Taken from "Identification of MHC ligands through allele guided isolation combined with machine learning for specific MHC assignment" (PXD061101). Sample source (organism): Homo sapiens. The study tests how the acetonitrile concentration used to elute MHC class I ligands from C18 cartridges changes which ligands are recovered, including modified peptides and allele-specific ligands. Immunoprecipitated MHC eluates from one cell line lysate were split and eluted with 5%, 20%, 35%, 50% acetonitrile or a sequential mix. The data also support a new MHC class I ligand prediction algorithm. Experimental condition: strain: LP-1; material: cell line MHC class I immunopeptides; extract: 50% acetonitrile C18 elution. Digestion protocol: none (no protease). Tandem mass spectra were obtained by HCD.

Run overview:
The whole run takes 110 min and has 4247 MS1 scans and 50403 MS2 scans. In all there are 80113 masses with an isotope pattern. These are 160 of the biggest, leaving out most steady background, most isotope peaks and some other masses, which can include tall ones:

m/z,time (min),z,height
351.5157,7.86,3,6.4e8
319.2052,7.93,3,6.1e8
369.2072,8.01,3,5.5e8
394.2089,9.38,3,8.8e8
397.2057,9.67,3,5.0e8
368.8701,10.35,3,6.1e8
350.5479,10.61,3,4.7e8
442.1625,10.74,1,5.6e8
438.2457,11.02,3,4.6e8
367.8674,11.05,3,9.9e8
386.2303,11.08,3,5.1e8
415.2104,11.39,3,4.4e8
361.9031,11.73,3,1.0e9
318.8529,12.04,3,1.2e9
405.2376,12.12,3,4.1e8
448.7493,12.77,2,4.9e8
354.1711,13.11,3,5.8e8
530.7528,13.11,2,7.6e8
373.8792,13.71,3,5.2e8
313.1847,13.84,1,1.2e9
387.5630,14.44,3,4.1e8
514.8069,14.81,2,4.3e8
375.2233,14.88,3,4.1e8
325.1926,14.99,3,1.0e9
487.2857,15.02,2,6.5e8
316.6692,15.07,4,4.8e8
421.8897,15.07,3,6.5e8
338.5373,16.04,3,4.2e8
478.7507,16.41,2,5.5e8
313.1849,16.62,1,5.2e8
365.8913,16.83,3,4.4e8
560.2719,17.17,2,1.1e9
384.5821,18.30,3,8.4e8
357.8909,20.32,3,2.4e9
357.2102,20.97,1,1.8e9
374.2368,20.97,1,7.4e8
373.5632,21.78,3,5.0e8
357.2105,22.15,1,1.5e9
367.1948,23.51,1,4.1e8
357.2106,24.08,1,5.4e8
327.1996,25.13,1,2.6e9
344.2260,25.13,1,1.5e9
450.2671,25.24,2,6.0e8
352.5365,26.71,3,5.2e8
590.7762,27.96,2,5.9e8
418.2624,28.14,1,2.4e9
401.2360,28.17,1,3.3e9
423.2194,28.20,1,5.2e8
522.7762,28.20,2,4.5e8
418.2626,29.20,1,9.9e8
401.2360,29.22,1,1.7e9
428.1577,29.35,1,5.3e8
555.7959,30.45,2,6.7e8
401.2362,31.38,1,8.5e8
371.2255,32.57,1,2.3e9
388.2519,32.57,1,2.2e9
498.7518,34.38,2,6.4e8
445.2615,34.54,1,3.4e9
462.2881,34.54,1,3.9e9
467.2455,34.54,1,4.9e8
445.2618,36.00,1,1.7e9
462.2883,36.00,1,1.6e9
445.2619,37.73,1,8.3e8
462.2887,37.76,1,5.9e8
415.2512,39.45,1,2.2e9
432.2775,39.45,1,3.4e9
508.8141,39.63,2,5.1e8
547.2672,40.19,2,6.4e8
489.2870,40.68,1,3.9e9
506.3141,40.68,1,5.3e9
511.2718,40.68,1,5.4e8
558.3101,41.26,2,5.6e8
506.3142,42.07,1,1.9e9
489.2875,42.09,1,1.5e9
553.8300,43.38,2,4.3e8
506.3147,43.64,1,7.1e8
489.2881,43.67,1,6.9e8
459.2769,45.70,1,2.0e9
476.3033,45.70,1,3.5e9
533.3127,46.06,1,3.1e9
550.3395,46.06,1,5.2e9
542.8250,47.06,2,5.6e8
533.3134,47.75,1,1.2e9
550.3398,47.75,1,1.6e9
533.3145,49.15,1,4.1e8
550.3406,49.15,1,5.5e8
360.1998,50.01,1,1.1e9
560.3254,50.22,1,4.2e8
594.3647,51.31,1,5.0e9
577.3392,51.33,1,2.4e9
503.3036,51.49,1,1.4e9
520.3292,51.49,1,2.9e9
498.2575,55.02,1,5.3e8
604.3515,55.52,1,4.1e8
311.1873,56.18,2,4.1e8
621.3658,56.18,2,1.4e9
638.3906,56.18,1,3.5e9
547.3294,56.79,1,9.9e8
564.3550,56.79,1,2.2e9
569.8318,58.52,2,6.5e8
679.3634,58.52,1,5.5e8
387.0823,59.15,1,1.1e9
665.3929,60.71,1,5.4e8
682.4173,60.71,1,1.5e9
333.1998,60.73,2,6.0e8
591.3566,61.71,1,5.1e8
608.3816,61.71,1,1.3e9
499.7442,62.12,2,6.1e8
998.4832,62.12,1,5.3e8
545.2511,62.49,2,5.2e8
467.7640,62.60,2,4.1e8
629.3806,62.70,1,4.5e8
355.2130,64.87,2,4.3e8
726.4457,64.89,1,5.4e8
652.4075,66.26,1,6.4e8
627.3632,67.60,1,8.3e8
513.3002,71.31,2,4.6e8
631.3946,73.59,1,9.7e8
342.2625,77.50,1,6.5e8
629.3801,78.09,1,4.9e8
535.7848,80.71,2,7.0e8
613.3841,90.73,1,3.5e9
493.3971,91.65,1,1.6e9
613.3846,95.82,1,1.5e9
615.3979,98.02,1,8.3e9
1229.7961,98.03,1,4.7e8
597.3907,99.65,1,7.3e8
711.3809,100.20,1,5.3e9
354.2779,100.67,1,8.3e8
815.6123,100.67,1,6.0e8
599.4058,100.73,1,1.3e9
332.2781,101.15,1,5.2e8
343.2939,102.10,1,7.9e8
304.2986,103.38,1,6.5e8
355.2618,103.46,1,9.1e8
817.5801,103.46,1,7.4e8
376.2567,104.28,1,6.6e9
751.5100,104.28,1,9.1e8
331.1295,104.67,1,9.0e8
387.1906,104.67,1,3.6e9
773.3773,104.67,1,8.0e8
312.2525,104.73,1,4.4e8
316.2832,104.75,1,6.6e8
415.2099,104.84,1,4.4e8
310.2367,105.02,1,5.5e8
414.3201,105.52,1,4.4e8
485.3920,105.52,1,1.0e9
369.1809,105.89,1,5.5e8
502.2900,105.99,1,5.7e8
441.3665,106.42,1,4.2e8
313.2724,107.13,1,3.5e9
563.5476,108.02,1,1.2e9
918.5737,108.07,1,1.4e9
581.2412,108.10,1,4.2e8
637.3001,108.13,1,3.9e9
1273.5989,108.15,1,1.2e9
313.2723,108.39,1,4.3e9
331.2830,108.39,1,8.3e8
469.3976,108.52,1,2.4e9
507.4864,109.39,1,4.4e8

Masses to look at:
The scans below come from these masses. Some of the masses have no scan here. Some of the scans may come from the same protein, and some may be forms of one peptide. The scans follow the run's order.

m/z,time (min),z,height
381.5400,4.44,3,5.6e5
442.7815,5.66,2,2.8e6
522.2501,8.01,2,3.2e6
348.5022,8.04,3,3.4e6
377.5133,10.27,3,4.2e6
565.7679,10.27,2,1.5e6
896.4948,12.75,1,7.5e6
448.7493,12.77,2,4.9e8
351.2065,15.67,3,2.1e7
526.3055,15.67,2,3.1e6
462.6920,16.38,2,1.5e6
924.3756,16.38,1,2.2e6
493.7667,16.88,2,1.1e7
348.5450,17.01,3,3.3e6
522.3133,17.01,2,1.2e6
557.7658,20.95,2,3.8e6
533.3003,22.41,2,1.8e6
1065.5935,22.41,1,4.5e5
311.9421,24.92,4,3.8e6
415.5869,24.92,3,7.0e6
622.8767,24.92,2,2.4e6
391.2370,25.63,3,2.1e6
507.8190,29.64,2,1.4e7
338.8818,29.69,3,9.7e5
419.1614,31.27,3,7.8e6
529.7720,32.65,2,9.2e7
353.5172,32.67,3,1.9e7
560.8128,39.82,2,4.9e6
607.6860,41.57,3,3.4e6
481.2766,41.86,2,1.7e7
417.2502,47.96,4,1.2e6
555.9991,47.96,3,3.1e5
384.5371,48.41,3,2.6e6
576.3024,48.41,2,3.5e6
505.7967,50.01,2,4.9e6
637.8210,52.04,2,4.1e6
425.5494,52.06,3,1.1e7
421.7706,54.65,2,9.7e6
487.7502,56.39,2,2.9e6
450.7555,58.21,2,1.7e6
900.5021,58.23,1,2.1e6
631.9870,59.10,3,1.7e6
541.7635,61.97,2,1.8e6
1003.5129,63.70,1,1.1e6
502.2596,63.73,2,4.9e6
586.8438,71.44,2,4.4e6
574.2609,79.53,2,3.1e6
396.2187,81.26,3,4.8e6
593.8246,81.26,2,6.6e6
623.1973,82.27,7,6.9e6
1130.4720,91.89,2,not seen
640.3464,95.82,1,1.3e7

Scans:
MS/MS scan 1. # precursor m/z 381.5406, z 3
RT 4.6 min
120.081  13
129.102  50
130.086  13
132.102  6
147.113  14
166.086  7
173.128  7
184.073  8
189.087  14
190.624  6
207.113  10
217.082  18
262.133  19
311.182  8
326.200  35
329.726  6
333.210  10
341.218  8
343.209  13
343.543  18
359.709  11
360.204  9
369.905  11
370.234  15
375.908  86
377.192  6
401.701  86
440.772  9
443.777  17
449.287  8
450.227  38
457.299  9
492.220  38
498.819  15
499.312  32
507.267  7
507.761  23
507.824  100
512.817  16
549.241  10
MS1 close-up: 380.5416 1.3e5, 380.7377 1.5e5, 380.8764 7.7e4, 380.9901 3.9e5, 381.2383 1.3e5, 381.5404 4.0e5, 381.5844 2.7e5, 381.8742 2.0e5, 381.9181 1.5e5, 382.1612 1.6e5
Peaks accounted for:
ion	m/z
y1 +K	147.113
y3 +PP	341.218
y6 2+ +GPR	326.200
b3 +RYG	377.192
b4 +D	492.220
b5 +G	549.241
b7 2+ +PR	401.701
b8 2+ +P	450.227
y1-H2O	129.102
y1-NH3	130.086
internal GPR	311.182
Peptide matches:
* RYGDGPRPPK 99%
Source protein: ATP-dependent RNA helicase A (DHX9, Q08211)

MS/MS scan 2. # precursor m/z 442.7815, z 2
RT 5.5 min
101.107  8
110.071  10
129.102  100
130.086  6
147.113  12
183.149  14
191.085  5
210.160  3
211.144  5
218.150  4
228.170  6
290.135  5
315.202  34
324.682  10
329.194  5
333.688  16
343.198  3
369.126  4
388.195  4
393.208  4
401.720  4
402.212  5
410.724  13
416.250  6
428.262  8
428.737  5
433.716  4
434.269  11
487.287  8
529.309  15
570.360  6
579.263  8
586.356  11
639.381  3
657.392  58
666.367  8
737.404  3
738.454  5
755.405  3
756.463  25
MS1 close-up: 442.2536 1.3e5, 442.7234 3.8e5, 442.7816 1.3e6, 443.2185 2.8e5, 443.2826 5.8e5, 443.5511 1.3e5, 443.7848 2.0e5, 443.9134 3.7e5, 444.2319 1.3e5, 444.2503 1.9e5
Peaks accounted for:
ion	m/z
y1 +K	147.113
y2 +A	218.150
y3 +P	315.202
y4 +T	416.250
y5 +A	487.287
y6 +V	586.356
y7 +A	657.392
y8 +V	756.463
b2 +KV	228.170
b6	570.360
b8 +PA	738.454
y1-H2O	129.102
y1-NH3	130.086
y7-H2O	639.381
b2-H2O	210.160
b2-NH3	211.144
a1	101.107
p-NH3 2+	434.269
internal AVAT	343.198
Peptide matches:
* KVAVATPAK 99%
Source protein: Nucleolin (NCL, P19338)

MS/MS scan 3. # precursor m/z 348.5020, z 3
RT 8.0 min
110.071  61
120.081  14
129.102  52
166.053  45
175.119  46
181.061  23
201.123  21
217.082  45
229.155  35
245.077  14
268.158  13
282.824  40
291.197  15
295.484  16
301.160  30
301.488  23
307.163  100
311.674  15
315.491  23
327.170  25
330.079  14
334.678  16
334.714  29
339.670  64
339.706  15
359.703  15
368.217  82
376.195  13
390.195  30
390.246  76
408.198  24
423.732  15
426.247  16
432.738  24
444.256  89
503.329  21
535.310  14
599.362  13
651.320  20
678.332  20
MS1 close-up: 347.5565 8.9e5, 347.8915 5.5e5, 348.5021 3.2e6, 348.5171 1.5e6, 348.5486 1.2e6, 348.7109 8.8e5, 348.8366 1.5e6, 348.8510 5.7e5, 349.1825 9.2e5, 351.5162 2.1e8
Peaks accounted for:
ion	m/z
y1 +M(+15.99)	166.053
b2 +DE	245.077
b5 +LRH	651.320
b6 2+ +Q	390.195
y2-CH4SO	201.123
a2	217.082
p-CH4SO 3+	327.170
Imm-H	110.071
Peptide matches:
* DELRHQVM(+15.99) 95%
Source protein: UBA-like domain-containing protein 2 (UBALD2, Q8IYN6)

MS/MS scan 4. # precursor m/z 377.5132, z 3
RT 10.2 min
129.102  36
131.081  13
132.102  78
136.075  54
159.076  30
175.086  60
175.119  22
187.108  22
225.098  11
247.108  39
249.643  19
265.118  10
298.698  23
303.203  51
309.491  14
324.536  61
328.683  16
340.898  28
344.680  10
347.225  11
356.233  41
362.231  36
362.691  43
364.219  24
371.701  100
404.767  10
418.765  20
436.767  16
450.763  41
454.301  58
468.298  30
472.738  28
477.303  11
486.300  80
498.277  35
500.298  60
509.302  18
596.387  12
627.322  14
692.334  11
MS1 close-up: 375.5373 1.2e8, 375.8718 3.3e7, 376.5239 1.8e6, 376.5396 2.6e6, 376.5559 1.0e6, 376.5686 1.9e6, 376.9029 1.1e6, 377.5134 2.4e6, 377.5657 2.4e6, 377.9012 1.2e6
Peaks accounted for:
ion	m/z
y1 +R	175.119
y4 +HVS	498.277
y4 2+	249.643
y5 +E	627.322
y6 2+ +P	362.691
a2	265.118
Imm-Y	136.075
Peptide matches:
* EYNPEHVSR 98%
Source protein: Isoleucine--tRNA ligase, mitochondrial (IARS2, Q9NSE4)

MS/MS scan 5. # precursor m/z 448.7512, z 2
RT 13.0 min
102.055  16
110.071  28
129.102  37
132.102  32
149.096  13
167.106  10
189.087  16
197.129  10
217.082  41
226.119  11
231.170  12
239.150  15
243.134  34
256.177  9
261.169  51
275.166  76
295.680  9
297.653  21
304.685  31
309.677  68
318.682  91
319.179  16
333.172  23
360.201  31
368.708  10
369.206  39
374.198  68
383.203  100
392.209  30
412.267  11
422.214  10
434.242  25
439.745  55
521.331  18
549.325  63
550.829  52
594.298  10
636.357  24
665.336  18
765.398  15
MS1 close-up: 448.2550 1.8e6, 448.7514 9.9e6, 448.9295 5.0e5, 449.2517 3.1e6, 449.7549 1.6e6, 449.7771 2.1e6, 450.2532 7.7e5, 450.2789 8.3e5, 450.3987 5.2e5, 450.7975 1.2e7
Peaks accounted for:
ion	m/z
y1 +L	132.102
b2 +VR	256.177
b4 +VG	412.267
b5 +H	549.325
b5 2+	275.166
b6 +S	636.357
b6 2+	318.682
b7 +E	765.398
b7 2+	383.203
y2-H2O	243.134
b2-NH3	239.150
b6-H2O 2+	309.677
b7-H2O 2+	374.198
a5	521.331
p-H2O 2+	439.745
internal SE-CO	189.087
internal SE	217.082
Imm-E	102.055
Imm-H	110.071
Peptide matches:
* VRVGHSEL 99%
Source protein: V-type proton ATPase catalytic subunit A (ATP6V1A, P38606)

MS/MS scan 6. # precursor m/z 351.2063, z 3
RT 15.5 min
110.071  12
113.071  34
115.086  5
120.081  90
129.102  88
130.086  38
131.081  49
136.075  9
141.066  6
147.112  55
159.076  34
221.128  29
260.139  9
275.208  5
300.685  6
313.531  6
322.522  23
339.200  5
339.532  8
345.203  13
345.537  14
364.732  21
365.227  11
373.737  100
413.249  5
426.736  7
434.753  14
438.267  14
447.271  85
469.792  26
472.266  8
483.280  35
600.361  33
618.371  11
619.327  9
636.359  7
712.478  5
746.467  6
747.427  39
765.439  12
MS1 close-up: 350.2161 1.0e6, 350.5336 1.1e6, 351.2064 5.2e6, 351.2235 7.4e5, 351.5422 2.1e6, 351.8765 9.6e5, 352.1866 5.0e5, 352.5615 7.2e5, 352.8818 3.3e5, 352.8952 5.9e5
Peaks accounted for:
ion	m/z
y1 +K	147.112
y2 +K	275.208
y6	746.467
y6 2+	373.737
y7 2+ +F	447.271
b2 +GT	159.076
y1-H2O	129.102
y1-NH3	130.086
y6-NH3 2+	365.227
b2-H2O	141.066
a2	131.081
p-H2O 3+	345.203
internal FPRA	472.266
internal PRAFK	600.361
Imm-F	120.081
p-H2O 3+ M+1	345.537
Peptide matches:
* GTFPRAFKK 98%
Source protein: Biogenesis of lysosome-related organelles complex 1 subunit 4 (BLOC1S4, Q9NUP1)

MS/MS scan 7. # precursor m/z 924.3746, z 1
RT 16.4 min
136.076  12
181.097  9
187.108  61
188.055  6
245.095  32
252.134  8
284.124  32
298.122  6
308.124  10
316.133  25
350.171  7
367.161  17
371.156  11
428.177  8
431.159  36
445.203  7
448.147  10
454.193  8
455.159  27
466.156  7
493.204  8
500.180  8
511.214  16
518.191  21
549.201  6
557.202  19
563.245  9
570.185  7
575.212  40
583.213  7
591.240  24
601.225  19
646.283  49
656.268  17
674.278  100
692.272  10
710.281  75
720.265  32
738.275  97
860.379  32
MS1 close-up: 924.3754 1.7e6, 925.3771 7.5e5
Peaks accounted for:
ion	m/z
y2 +PA	187.108
y3 +Y	350.171
b2 +M(+15.99)P	245.095
b3 +A	316.133
b4 +D	431.159
b5 +S	518.191
b6 +G	575.212
b7 +Y	738.275
y6-H2O	591.240
b2-CH4SO	181.097
b3-CH4SO	252.134
b4-CH4SO	367.161
b5-CH4SO	454.193
b5-H2O	500.180
b6-CH4SO	511.214
b6-H2O	557.202
b7-CH4SO	674.278
b7-H2O	720.265
a7	710.281
p-CH4SO	860.379
internal PAD	284.124
internal SGY	308.124
internal PADS	371.156
internal PADSG	428.177
Imm-Y	136.076
Peptide matches:
* M(+15.99)PADSGYPA 99%
Source protein: V-type proton ATPase catalytic subunit A (ATP6V1A, P38606)

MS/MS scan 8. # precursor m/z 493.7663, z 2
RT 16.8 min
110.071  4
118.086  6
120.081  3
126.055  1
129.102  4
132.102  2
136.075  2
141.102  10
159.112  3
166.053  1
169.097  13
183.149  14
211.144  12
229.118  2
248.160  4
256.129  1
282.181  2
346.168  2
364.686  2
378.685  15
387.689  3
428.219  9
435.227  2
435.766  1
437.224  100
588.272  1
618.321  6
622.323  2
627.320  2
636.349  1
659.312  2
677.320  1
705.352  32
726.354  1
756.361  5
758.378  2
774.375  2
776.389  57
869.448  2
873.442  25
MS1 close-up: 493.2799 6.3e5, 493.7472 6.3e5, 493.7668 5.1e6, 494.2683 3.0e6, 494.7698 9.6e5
Peaks accounted for:
ion	m/z
y1 +V	118.086
y6	618.321
y7 +S	705.352
y8 +A	776.389
y9 +P	873.442
y9 2+	437.224
b2 +LP	211.144
b3 +A	282.181
b9	869.448
b9 2+	435.227
y2-H2O	229.118
y8-H2O	758.378
y9-H2O 2+	428.219
a2	183.149
internal PA-CO	141.102
internal PA	169.097
internal PAS	256.129
Peptide matches:
* LPASGRSAEV 99%
Source protein: Tapasin (TAPBP, O15533)

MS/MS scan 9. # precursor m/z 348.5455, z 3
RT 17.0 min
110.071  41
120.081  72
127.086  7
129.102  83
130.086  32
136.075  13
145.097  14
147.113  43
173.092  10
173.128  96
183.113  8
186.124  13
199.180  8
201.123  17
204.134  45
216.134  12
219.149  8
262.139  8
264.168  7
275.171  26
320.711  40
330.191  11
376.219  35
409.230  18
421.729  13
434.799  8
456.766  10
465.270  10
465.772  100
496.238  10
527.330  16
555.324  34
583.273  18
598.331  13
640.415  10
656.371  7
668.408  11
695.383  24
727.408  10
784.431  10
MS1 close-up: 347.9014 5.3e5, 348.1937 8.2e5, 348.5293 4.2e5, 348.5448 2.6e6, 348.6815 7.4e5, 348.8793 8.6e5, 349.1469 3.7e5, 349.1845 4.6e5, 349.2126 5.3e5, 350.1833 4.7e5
Peaks accounted for:
ion	m/z
y1 +K	147.113
y2 +G	204.134
y3 +A	275.171
y4 +T	376.219
y8 2+	409.230
y9 2+ +L	465.772
b5	555.324
b6 +I	668.408
y1-H2O	129.102
y1-NH3	130.086
y2-H2O	186.124
y9-H2O 2+	456.766
a2	199.180
a5	527.330
a6	640.415
Peptide matches:
* ILRDGITAGK 99%
Source protein: Butyrophilin subfamily 3 member A1 (BTN3A1, O00481) (or a close relative)

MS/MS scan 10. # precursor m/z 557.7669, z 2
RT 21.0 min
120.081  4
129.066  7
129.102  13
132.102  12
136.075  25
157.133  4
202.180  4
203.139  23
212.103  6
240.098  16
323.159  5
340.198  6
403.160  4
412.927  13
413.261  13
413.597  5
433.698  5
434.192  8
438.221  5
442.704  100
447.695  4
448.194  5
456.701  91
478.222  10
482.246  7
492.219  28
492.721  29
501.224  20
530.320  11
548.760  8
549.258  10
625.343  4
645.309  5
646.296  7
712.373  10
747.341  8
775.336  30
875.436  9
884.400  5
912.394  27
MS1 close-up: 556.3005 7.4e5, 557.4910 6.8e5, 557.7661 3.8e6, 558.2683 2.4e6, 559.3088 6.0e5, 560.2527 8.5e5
Peaks accounted for:
ion	m/z
y1 +L	132.102
y2 +A	203.139
y3 +H	340.198
y5 +RE	625.343
y6 +S	712.373
y7 +Y	875.436
y7 2+	438.221
b2 +(-17.03)-QQ	240.098
b3 +Y	403.160
b5 +SR	646.296
b6 +E	775.336
b7 +H	912.394
b7 2+	456.701
b8 2+ +A	492.219
b7-H2O 2+	447.695
a2	212.103
a6	747.341
a7	884.400
p-H2O 2+	548.760
p-NH3 2+	549.258
Imm-Y	136.075
b8 2+ M+1	492.721
Peptide matches:
* (-17.03)-QQYSREHAL 99%
Source protein: Nuclear receptor-interacting protein 1 (NRIP1, P48552)

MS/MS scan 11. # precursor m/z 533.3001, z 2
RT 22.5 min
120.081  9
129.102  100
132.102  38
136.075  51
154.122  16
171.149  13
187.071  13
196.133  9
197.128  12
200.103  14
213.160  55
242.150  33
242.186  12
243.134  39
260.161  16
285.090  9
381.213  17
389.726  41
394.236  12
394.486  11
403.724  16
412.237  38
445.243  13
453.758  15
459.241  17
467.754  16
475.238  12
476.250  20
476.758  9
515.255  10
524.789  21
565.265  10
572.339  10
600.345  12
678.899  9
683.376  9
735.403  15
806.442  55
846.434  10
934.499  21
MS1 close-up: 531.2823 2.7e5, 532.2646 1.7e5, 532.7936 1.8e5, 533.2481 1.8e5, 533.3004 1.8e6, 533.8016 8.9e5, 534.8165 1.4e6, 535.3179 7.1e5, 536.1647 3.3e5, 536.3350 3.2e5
Peaks accounted for:
ion	m/z
y1 +L	132.102
y2 +Q	260.161
b2 +KI	242.186
b5 +KSD	572.339
b6 +Y	735.403
b7 +A	806.442
b7 2+	403.724
b8 +Q	934.499
b8 2+	467.754
y2-H2O	242.150
y2-NH3	243.134
y4-H2O	476.250
b8-NH3 2+	459.241
p-NH3 2+	524.789
Imm-Y	136.075
Peptide matches:
* KIKSDYAQL 99%
Source protein: V-type proton ATPase catalytic subunit A (ATP6V1A, P38606)

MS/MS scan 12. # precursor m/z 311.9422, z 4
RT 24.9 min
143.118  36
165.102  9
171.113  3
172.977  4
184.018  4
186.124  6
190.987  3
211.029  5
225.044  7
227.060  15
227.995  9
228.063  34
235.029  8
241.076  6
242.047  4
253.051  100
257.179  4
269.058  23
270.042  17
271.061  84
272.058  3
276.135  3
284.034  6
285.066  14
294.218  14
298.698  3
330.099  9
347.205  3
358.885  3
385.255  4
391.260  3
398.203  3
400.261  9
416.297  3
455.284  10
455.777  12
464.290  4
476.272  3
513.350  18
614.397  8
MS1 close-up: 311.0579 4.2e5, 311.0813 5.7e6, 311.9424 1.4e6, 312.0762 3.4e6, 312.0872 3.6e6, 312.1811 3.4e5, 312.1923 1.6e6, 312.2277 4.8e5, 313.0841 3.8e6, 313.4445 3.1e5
Peaks accounted for:
ion	m/z
y3 +LRK	416.297
y4 +P	513.350
y4 2+	257.179
y5 +T	614.397
y7 2+ +GK	400.261
y8 2+ +Q	464.290
y9 3+ +F	358.885
b2 +GL	171.113
y5-H2O 2+	298.698
y7-H2O 2+	391.260
y8-H2O 2+	455.284
y8-NH3 2+	455.777
a2	143.118
Peptide matches:
* GLFQGKTPLRK 99%
Source protein: Targeting protein for Xklp2 (TPX2, Q9ULW0)

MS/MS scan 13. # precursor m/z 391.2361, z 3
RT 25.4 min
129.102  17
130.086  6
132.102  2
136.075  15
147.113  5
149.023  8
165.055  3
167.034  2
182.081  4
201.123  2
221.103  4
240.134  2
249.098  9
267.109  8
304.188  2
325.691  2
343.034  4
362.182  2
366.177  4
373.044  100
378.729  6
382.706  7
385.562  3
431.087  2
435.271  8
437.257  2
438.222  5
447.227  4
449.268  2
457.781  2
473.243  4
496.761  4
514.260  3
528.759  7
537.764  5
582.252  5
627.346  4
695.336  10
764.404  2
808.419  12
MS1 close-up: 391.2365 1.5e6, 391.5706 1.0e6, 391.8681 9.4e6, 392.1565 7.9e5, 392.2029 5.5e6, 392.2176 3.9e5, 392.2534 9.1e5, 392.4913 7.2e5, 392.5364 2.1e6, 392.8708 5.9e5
Peaks accounted for:
ion	m/z
y1 +K	147.113
b7 2+	449.268
y1-H2O	129.102
y1-NH3	130.086
p-NH3 3+	385.562
Peptide matches:
* (-17.03)-QQKRLFLQK 70%
* KQKRNEQLK 10%
Different peptides fit this precursor.
Source protein: Serine/threonine-protein kinase SIK2 (SIK2, Q9H0K1), if the peptide is right

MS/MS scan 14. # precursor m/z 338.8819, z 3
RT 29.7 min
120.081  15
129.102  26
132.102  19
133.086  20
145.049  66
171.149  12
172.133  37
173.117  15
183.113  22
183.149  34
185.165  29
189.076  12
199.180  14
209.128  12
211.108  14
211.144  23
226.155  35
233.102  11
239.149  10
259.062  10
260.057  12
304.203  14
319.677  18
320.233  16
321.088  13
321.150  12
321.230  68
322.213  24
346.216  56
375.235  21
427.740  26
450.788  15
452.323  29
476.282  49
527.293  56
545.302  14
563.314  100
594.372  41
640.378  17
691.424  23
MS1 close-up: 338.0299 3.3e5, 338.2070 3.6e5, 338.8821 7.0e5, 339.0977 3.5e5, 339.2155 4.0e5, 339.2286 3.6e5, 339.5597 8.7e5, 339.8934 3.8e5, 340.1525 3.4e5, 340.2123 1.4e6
Peaks accounted for:
ion	m/z
y1 +L	132.102
y3 +RS	375.235
y4 +T	476.282
y5 +S	563.314
b2 +KP	226.155
b4 +IL	452.323
y5-H2O	545.302
b2-NH3	209.128
b3-H2O	321.230
b3-NH3	322.213
Peptide matches:
* KPILSTRSL 99%
Source protein: Proteasome assembly chaperone 1 (PSMG1, O95456)

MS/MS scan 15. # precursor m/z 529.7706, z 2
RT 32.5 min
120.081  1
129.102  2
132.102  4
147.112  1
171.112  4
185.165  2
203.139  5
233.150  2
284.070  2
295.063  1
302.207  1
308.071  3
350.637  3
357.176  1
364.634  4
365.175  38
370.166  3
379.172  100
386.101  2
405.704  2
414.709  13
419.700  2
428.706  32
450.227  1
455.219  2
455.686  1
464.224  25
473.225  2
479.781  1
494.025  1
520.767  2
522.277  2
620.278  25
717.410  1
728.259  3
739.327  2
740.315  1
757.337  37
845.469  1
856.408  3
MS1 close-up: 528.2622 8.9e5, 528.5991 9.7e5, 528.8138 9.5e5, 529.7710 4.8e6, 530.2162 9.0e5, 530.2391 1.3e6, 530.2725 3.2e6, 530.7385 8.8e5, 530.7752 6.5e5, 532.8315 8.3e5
Peaks accounted for:
ion	m/z
y1 +L	132.102
y2 +A	203.139
y3 +V	302.207
b5	620.278
b6 +H	757.337
b6 2+	379.172
b7 +V	856.408
b7 2+	428.706
b8 2+ +A	464.224
b6-H2O	739.327
b6-NH3	740.315
b6-H2O 2+	370.166
b7-H2O 2+	419.700
b8-H2O 2+	455.219
p-H2O 2+	520.767
internal VA	171.112
Imm-F	120.081
Peptide matches:
* NRFSDHVAL 99%
Source protein: ATP-dependent RNA helicase A (DHX9, Q08211)

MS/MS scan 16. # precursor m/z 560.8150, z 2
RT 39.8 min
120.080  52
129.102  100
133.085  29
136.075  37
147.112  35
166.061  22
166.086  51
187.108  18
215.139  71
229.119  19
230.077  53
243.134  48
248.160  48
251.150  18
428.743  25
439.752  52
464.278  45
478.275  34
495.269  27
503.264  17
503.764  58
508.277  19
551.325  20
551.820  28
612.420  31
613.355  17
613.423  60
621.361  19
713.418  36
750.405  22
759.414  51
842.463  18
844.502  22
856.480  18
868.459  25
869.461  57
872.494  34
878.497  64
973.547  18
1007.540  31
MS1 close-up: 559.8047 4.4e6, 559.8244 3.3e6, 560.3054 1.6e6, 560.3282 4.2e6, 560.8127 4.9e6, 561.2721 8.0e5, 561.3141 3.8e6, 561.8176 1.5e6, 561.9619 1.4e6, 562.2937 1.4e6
Peaks accounted for:
ion	m/z
y1 +F	166.086
y4 +KDV	508.277
y5 +I	621.361
y6 +E	750.405
y7 +K	878.497
y7 2+	439.752
y8 +E	1007.540
b2 +IE	243.134
b5 +KEI	613.355
b7 +KD	856.480
b7 2+	428.743
b8 2+ +V	478.275
y8-H2O 2+	495.269
a2	215.139
Imm-F	120.080
Peptide matches:
* IEKEIKDVF 99%
Source protein: DNA-directed RNA polymerase I subunit RPA1 (POLR1A, O95602)

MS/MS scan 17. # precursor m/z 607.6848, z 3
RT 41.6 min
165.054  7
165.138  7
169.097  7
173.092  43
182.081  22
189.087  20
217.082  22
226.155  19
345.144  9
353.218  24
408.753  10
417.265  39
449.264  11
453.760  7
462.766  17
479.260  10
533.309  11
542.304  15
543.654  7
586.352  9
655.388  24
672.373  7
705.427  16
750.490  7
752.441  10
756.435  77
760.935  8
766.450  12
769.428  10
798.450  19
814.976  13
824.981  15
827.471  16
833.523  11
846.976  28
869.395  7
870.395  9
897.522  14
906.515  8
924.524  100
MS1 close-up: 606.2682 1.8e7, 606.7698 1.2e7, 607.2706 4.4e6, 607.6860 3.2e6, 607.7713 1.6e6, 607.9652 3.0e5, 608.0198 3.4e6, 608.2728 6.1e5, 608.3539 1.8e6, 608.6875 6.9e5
Peaks accounted for:
ion	m/z
y2 +PG	173.092
y6	542.304
y7 +L	655.388
y8 +T	756.435
y9 +A	827.471
y10 +P	924.524
y10 2+	462.766
y16 2+	798.450
y17 2+ +P	846.976
b2 +KP	226.155
b7	750.490
b8 +M(+15.99)	897.522
b8 2+	449.264
b10 2+ +PA	533.309
b16 2+	824.981
y10-H2O	906.515
y10-H2O 2+	453.760
y16-CH4SO 2+	766.450
y17-CH4SO 2+	814.976
b8-CH4SO	833.523
p-CH4SO 3+	586.352
internal PA	169.097
internal PKVSLM(+15.99)	672.373
Peptide matches:
* KPPKVSLM(+15.99)PATLARAAPG 99%
Source protein: Tapasin (TAPBP, O15533)

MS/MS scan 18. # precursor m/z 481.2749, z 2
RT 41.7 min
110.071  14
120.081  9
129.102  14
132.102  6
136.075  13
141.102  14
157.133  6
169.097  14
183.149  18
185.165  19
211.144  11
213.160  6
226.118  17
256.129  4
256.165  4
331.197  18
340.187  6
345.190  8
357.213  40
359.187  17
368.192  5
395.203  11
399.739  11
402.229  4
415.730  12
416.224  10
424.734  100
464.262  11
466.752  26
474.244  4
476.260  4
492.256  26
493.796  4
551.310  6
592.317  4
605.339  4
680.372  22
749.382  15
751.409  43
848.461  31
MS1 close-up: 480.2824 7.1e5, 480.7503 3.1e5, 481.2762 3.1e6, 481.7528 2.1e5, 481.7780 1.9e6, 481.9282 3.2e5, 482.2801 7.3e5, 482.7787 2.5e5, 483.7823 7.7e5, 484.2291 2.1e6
Peaks accounted for:
ion	m/z
y1 +L	132.102
y3 +PQ	357.213
y6 +SVH	680.372
y7 +A	751.409
y8 +P	848.461
y8 2+	424.734
b2 +LP	211.144
b6	605.339
b8 2+ +PQ	415.730
y3-NH3	340.187
y4-H2O	476.260
y8-NH3 2+	416.224
a2	183.149
internal PA-CO	141.102
internal PA	169.097
internal PQ	226.118
internal PAS	256.129
internal ASVH	395.203
internal PASVH	492.256
Imm-H	110.071
Peptide matches:
* LPASVHPQL 99%
Source protein: Serine/threonine-protein kinase SIK2 (SIK2, Q9H0K1)

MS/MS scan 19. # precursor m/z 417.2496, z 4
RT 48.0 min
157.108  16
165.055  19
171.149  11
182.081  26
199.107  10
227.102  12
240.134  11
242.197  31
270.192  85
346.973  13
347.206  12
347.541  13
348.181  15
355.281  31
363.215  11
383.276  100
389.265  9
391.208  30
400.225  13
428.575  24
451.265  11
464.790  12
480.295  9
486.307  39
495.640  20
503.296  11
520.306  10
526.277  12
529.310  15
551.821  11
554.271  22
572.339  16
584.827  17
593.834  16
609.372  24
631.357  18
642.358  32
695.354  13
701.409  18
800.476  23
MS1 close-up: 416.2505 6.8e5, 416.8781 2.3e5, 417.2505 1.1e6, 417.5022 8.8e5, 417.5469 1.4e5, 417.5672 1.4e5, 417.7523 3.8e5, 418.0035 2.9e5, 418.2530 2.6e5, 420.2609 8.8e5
Peaks accounted for:
ion	m/z
y1 +Y	182.081
y5	701.409
y6 +V	800.476
y7 2+ +K	464.790
y8 2+ +E	529.310
y9 2+ +E	593.834
y10 2+ +P	642.358
y10 3+	428.575
b2 +RI	270.192
b3 +L	383.276
b5 +PE	609.372
b12 3+	495.640
y8-H2O 2+	520.306
y9-H2O 2+	584.827
a2	242.197
a3	355.281
internal PE-CO	199.107
internal PE	227.102
Peptide matches:
* RILPEEKVLRLHY 99%
Source protein: DNA-directed RNA polymerase I subunit RPA1 (POLR1A, O95602)

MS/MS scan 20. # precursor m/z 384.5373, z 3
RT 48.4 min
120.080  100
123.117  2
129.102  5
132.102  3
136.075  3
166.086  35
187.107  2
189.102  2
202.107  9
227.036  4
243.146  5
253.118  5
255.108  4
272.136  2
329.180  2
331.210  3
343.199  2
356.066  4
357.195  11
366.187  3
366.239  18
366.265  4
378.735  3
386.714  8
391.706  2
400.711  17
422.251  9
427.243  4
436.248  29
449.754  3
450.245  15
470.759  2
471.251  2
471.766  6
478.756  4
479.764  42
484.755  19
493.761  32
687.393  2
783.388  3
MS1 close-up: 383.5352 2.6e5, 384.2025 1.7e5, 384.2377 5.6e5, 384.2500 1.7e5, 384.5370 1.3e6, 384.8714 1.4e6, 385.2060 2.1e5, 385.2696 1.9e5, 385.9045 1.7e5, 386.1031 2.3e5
Peaks accounted for:
ion	m/z
y1 +F	166.086
y2 +S	253.118
b2 +DR	272.136
b5 2+ +WVR	357.195
b6 2+ +S	400.711
b7 2+ +V	450.245
b8 2+ +S	493.761
b2-NH3	255.108
b6-NH3	783.388
b6-H2O 2+	391.706
b8-H2O 2+	484.755
internal SV	187.107
Imm-F	120.080
Peptide matches:
* DRWVRSVSF 99%
Source protein: WD repeat and SOCS box-containing protein 1 (WSB1, Q9Y6I7)

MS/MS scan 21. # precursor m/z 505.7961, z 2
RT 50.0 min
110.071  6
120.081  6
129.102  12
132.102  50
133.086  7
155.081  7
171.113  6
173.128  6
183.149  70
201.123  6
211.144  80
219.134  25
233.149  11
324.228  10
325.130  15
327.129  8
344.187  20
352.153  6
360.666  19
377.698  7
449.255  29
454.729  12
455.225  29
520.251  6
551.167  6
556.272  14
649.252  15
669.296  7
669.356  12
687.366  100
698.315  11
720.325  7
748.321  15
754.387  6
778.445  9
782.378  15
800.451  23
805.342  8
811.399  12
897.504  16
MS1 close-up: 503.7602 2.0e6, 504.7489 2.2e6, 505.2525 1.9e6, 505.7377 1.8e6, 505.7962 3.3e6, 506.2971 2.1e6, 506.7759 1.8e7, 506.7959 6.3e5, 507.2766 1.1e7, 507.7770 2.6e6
Peaks accounted for:
ion	m/z
y1 +L	132.102
y2 +T	233.149
y6	687.366
y6 2+	344.187
y7 +L	800.451
y8 +P	897.504
y8 2+	449.255
b2 +LP	211.144
b3 +L	324.228
b7	778.445
y6-H2O	669.356
a2	183.149
internal PND	327.129
internal PNDK	455.225
internal PNDKT	556.272
Peptide matches:
* LPLPNDKTL 99%
Source protein: U3 small nucleolar RNA-associated protein 4 homolog (UTP4, Q969X6)

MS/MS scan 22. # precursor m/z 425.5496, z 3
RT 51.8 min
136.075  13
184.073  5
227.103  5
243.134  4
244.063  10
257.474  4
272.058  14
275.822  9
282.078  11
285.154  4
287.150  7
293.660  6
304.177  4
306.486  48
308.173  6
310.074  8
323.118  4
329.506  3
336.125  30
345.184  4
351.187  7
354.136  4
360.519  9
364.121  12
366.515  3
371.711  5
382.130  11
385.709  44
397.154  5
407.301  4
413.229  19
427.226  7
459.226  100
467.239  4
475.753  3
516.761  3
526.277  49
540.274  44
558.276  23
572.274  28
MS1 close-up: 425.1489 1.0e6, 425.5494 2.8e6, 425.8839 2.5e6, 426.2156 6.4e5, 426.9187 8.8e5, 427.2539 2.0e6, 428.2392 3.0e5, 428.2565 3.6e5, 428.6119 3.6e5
Peaks accounted for:
ion	m/z
b2 +FR	304.177
b3 +Y	467.239
b5 2+ +FR	385.709
b6 2+ +M(+15.99)	459.226
b8 2+ +PE	572.274
y2-H2O	243.134
b2-NH3	287.150
Imm-Y	136.075
Peptide matches:
* FRYFRM(+15.99)PEL 99%
Source protein: Long-chain-fatty-acid--CoA ligase 1 (ACSL1, P33121)

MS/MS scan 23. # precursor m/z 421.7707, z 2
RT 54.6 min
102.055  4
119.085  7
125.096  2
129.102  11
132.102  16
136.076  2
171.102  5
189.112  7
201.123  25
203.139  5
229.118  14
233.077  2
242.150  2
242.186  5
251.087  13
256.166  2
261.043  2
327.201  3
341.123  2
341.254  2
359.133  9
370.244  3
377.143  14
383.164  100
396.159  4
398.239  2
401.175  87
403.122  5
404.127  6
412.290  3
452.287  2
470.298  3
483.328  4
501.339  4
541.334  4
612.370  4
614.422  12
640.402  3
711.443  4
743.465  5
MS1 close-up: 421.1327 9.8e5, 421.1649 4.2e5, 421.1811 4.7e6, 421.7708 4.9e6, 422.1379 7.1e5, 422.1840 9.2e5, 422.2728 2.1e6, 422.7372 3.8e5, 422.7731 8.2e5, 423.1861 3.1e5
Peaks accounted for:
ion	m/z
y1 +L	132.102
y2 +A	203.139
y5 +KVA	501.339
y6 +L	614.422
y7 +E	743.465
b2 +VE	229.118
b4 +LK	470.298
b6 +VA	640.402
b7 +A	711.443
y3-H2O	256.166
b4-H2O	452.287
a2	201.123
internal VAA	242.150
internal LKV	341.254
internal KVAA	370.244
internal LKVA	412.290
Imm-E	102.055
Peptide matches:
* VELKVAAL 70%
* VEIAKVAI 30%
Different peptides fit this precursor.
Source protein: Butyrophilin subfamily 3 member A1 (BTN3A1, O00481) (or a close relative), if the peptide is right

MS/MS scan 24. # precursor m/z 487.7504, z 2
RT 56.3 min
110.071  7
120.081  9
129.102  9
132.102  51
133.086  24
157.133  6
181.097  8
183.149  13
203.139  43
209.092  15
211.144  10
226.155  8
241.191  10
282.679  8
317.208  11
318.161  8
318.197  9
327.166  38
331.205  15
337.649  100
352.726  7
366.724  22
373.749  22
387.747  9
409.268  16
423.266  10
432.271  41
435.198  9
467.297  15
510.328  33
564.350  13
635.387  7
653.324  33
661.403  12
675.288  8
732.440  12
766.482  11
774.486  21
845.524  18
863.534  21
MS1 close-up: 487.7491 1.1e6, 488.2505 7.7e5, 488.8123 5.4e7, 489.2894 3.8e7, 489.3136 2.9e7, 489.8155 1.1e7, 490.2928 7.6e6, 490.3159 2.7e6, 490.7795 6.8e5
Peaks accounted for:
ion	m/z
y1 +L	132.102
y6	653.324
y6 2+	327.166
b2 +(-17.03)-QP	209.092
y6-H2O 2+	318.161
a2	181.097
internal PEAH	435.198
Imm-H	110.071
Peptide matches:
* (-17.03)-QPIPEAHSL 80%
* KQPIPASSM(+15.99) 10%
Different peptides fit this precursor.
Source protein: Mediator of RNA polymerase II transcription subunit 13-like (MED13L, Q71F56), if the peptide is right

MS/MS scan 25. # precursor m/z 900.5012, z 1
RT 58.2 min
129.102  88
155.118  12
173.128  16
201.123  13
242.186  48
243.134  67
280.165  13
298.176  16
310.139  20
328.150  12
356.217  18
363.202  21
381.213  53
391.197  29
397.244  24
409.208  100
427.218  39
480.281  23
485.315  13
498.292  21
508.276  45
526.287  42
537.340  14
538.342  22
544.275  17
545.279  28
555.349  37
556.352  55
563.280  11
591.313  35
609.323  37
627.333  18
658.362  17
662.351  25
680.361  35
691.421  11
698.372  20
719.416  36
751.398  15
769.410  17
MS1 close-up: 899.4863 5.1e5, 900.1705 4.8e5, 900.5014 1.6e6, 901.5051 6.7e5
Peaks accounted for:
ion	m/z
b3 +EPT	328.150
b4 +V	427.218
b5 +V	526.287
b6 +T	627.333
b7 +A	698.372
b8 +A	769.410
y6-H2O	555.349
b4-H2O	409.208
b5-H2O	508.276
b6-H2O	609.323
b7-H2O	680.361
b8-H2O	751.398
a5	498.292
internal PTV-H2O	280.165
internal PTV	298.176
internal PTVV	397.244
Peptide matches:
* EPTVVTAAL 98%
Source protein: U4/U6 small nuclear ribonucleoprotein Prp3 (PRPF3, O43395)

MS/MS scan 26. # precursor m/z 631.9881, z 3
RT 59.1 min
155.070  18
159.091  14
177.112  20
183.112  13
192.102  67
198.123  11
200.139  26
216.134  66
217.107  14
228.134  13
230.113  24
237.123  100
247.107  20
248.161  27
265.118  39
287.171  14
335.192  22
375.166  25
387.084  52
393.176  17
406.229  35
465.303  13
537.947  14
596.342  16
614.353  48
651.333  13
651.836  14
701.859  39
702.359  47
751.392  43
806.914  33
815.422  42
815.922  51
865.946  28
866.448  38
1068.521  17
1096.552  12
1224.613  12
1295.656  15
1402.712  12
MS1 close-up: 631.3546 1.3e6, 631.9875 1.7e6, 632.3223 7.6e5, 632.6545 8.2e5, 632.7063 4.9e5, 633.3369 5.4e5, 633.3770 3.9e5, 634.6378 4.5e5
Peaks accounted for:
ion	m/z
y2 +KT	248.161
y3 +S	335.192
y4 +A	406.229
y10 2+	651.333
y11 +T	1402.712
y11 2+	701.859
y12 2+ +V	751.392
y13 2+ +Q	815.422
y14 2+ +T	865.946
b2 +YT	265.118
b3 +Q	393.176
y13-NH3 2+	806.914
b2-H2O	247.107
b3-H2O	375.166
a2	237.123
internal SK-H2O	198.123
internal QV-CO	200.139
internal SK	216.134
internal QV	228.134
internal TQ	230.113
internal ASK	287.171
Imm-W	159.091
y10 2+ M+1	651.836
y11 2+ M+1	702.359
y13 2+ M+1	815.922
y14 2+ M+1	866.448
Peptide matches:
* YTQVTYYRNWIASKT 99%
Source protein: Transmembrane protease serine 11A (TMPRSS11A, Q6ZMR5)

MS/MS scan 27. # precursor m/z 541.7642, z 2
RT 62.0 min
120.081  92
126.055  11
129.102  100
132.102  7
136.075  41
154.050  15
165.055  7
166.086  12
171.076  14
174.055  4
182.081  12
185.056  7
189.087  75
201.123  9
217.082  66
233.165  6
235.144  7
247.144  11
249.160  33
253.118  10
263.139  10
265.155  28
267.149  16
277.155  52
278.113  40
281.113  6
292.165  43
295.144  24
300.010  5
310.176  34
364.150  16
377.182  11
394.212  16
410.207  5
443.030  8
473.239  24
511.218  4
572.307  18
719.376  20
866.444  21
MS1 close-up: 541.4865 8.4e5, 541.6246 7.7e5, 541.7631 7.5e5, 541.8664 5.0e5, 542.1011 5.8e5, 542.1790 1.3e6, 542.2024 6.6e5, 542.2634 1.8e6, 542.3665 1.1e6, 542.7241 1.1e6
Peaks accounted for:
ion	m/z
y1 +Y	182.081
y2 +K	310.176
y3 +Y	473.239
y4 +V	572.307
y5 +F	719.376
y6 +F	866.444
b2 +SE	217.082
b3 +F	364.150
b4 +F	511.218
y2-H2O	292.165
a2	189.087
internal VY-CO	235.144
internal FV	247.144
internal VY	263.139
internal FF-CO	267.149
internal FF	295.144
internal FFV	394.212
internal FVY	410.207
Imm-F	120.081
Imm-Y	136.075
Peptide matches:
* SEFFVYKY 99%
Source protein: Zinc finger and BTB domain-containing protein 41 (ZBTB41, Q5SVQ8)

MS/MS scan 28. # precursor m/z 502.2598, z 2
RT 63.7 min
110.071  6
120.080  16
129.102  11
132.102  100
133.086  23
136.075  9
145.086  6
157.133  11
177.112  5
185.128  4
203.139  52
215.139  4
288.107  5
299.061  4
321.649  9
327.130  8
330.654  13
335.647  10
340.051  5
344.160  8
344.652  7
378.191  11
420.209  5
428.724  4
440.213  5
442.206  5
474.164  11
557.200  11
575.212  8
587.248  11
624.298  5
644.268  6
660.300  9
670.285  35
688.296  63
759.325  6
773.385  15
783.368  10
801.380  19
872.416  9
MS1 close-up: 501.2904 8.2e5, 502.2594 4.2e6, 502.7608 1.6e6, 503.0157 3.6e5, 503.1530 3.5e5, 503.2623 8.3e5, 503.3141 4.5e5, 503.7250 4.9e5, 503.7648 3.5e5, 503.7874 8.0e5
Peaks accounted for:
ion	m/z
y1 +L	132.102
y2 +A	203.139
b4	440.213
b5 +M(+15.99)	587.248
b6 +T	688.296
b7 +L	801.380
b8 +A	872.416
y2-H2O	185.128
b6-CH4SO	624.298
b6-H2O	670.285
b7-H2O	783.368
a6	660.300
a7	773.385
internal TL	215.139
internal PND	327.130
internal PNDM(+15.99)	474.164
internal PNDM(+15.99)T	575.212
Peptide matches:
* LPNDM(+15.99)TLAL 85%
* GMPAETTIAI 10%
Different peptides fit this precursor.
Source protein: NBAS subunit of NRZ tethering complex (NBAS, A2RRP1)

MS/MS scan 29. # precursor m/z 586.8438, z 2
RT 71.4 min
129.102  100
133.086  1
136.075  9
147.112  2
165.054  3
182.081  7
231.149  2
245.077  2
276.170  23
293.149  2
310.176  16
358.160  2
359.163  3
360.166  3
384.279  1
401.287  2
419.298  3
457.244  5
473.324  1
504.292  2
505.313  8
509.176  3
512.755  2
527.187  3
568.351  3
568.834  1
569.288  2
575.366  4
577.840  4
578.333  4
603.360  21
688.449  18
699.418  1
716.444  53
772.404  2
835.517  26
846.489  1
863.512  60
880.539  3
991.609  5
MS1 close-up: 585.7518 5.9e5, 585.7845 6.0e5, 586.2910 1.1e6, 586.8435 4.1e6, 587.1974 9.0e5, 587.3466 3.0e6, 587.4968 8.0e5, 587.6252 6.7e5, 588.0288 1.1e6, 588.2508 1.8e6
Peaks accounted for:
ion	m/z
y1 +Y	182.081
y2 +K	310.176
y3 +F	457.244
b4	504.292
b5 +V	603.360
b6 +I	716.444
b7 +F	863.512
b8 +K	991.609
y2-NH3	293.149
b6-NH3	699.418
b7-NH3	846.489
a5	575.366
a6	688.449
a7	835.517
p-H2O 2+	577.840
p-NH3 2+	578.333
internal FK	276.170
Imm-Y	136.075
Peptide matches:
* RLFSVIFKY 99%
Source protein: 4'-phosphopantetheine phosphatase (PANK4, Q9NVE7)

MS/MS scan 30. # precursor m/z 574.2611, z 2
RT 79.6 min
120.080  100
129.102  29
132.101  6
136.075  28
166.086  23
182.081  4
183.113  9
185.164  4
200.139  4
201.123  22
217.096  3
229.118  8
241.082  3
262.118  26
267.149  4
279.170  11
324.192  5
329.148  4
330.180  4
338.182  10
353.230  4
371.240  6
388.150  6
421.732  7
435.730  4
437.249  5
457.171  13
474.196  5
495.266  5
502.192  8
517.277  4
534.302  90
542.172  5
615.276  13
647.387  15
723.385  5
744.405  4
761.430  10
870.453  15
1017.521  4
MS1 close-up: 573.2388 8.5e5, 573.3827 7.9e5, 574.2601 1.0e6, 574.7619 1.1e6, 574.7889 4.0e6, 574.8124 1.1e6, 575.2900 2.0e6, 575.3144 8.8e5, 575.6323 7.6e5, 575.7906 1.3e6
Peaks accounted for: none
Peptide matches: no peptide assigned

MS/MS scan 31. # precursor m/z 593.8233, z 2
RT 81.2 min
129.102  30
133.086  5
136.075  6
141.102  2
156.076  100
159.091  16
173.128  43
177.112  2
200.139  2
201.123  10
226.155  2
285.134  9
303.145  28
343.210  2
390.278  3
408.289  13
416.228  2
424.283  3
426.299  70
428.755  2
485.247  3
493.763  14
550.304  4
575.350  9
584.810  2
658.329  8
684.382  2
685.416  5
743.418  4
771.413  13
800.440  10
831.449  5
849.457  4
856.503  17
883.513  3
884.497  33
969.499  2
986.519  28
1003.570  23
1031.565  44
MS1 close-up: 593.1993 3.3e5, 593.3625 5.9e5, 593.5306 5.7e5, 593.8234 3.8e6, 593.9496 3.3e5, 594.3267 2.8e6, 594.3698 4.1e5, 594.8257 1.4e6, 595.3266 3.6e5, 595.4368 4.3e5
Peaks accounted for:
ion	m/z
y1 +H	156.076
y2 +F	303.145
y3 +I	416.228
y5 +RL	685.416
y5 2+	343.210
y6 +D	800.440
y7 +W	986.519
y7 2+	493.763
y8 2+ +L	550.304
b2 +SL	201.123
b5 +WDR	658.329
b6 +L	771.413
b7 +I	884.497
b8 +F	1031.565
y2-H2O	285.134
y7-NH3	969.499
y7-NH3 2+	485.247
a2	173.128
a6	743.418
a7	856.503
a8	1003.570
p-H2O 2+	584.810
Imm-W	159.091
Peptide matches:
* SLWDRLIFH 99%
Source protein: Long-chain-fatty-acid--CoA ligase 1 (ACSL1, P33121)

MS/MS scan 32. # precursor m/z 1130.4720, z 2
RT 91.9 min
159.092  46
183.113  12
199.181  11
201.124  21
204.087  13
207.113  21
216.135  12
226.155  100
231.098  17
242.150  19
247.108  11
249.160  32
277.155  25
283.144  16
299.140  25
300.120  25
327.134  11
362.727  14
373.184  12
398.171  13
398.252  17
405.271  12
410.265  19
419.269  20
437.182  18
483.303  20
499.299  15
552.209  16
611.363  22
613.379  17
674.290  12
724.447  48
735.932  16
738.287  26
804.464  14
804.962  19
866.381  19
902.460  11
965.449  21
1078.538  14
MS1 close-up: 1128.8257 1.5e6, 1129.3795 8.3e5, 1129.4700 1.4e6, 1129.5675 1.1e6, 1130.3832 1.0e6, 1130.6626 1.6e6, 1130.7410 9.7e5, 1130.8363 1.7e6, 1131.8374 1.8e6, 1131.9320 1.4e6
Peaks accounted for: none
Peptide matches: none found

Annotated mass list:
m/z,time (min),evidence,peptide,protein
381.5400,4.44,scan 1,RYGDGPRPPK,DHX9
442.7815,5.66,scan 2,KVAVATPAK,NCL
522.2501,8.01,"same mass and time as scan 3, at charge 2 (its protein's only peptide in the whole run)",DELRHQVM(+15.99),UBALD2 (rests on one peptide)
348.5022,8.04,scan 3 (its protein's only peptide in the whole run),DELRHQVM(+15.99),UBALD2 (rests on one peptide)
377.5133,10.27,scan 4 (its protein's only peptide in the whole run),EYNPEHVSR,IARS2 (rests on one peptide)
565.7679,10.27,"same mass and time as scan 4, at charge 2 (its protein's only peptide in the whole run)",EYNPEHVSR,IARS2 (rests on one peptide)
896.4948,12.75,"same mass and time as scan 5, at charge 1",VRVGHSEL,ATP6V1A
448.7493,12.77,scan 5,VRVGHSEL,ATP6V1A
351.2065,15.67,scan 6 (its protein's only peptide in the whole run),GTFPRAFKK,BLOC1S4 (rests on one peptide)
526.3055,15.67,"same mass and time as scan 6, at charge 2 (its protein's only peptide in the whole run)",GTFPRAFKK,BLOC1S4 (rests on one peptide)
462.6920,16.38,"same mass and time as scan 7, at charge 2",M(+15.99)PADSGYPA,ATP6V1A
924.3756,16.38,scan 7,M(+15.99)PADSGYPA,ATP6V1A
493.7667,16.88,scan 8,LPASGRSAEV,TAPBP
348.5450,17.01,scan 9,ILRDGITAGK,BTN3A1 (or a close relative)
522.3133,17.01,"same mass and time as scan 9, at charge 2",ILRDGITAGK,BTN3A1 (or a close relative)
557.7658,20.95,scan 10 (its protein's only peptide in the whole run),(-17.03)-QQYSREHAL,NRIP1 (rests on one peptide)
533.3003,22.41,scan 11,KIKSDYAQL,ATP6V1A
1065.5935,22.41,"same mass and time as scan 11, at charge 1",KIKSDYAQL,ATP6V1A
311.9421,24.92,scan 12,GLFQGKTPLRK,TPX2
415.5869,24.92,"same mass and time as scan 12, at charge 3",GLFQGKTPLRK,TPX2
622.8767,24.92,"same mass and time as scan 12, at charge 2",GLFQGKTPLRK,TPX2
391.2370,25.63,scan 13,(-17.03)-QQKRLFLQK (uncertain),"SIK2, if the peptide is right"
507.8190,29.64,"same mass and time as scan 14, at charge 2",KPILSTRSL,PSMG1
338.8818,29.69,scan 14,KPILSTRSL,PSMG1
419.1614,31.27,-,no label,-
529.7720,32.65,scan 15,NRFSDHVAL,DHX9
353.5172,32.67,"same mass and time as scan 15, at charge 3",NRFSDHVAL,DHX9
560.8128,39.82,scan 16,IEKEIKDVF,POLR1A
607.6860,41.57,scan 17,KPPKVSLM(+15.99)PATLARAAPG,TAPBP
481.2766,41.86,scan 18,LPASVHPQL,SIK2
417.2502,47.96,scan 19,RILPEEKVLRLHY,POLR1A
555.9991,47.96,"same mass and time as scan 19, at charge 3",RILPEEKVLRLHY,POLR1A
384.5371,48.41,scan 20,DRWVRSVSF,WSB1
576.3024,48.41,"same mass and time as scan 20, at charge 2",DRWVRSVSF,WSB1
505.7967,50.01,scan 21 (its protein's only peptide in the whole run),LPLPNDKTL,UTP4 (rests on one peptide)
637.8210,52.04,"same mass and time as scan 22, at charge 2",FRYFRM(+15.99)PEL,ACSL1
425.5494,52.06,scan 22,FRYFRM(+15.99)PEL,ACSL1
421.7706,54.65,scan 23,VELKVAAL (uncertain),"BTN3A1 (or a close relative), if the peptide is right"
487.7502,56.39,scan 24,(-17.03)-QPIPEAHSL (uncertain),"MED13L, if the peptide is right"
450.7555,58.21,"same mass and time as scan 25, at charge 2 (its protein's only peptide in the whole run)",EPTVVTAAL,PRPF3 (rests on one peptide)
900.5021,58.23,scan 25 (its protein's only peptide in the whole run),EPTVVTAAL,PRPF3 (rests on one peptide)
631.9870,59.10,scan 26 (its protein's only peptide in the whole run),YTQVTYYRNWIASKT,TMPRSS11A (rests on one peptide)
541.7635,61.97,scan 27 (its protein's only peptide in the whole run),SEFFVYKY,ZBTB41 (rests on one peptide)
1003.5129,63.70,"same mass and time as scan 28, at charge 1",LPNDM(+15.99)TLAL,NBAS
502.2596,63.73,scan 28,LPNDM(+15.99)TLAL,NBAS
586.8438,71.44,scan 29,RLFSVIFKY,PANK4
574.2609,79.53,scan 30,no label,-
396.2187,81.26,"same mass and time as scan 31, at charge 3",SLWDRLIFH,ACSL1
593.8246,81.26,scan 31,SLWDRLIFH,ACSL1
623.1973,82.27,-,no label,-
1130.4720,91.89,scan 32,no label,-
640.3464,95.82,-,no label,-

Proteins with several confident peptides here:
- Scans 1 and 15: 2 peptides of ATP-dependent RNA helicase A (DHX9, Q08211). These scans cover residues 910-918 and 1154-1163 of its 1270 residues.
- Scans 5, 7 and 11: 3 peptides of V-type proton ATPase catalytic subunit A (ATP6V1A, P38606). These scans cover residues 43-50, 368-376 and 596-604 of its 617 residues.
- Scans 8 and 17: 2 peptides of Tapasin (TAPBP, O15533). These scans cover residues 290-307 and 389-398 of its 448 residues.
- Scans 16 and 19: 2 peptides of DNA-directed RNA polymerase I subunit RPA1 (POLR1A, O95602). These scans cover residues 567-579 and 1621-1629 of its 1720 residues.
- Scans 22 and 31: 2 peptides of Long-chain-fatty-acid--CoA ligase 1 (ACSL1, P33121). These scans cover residues 7-15 and 410-418 of its 698 residues.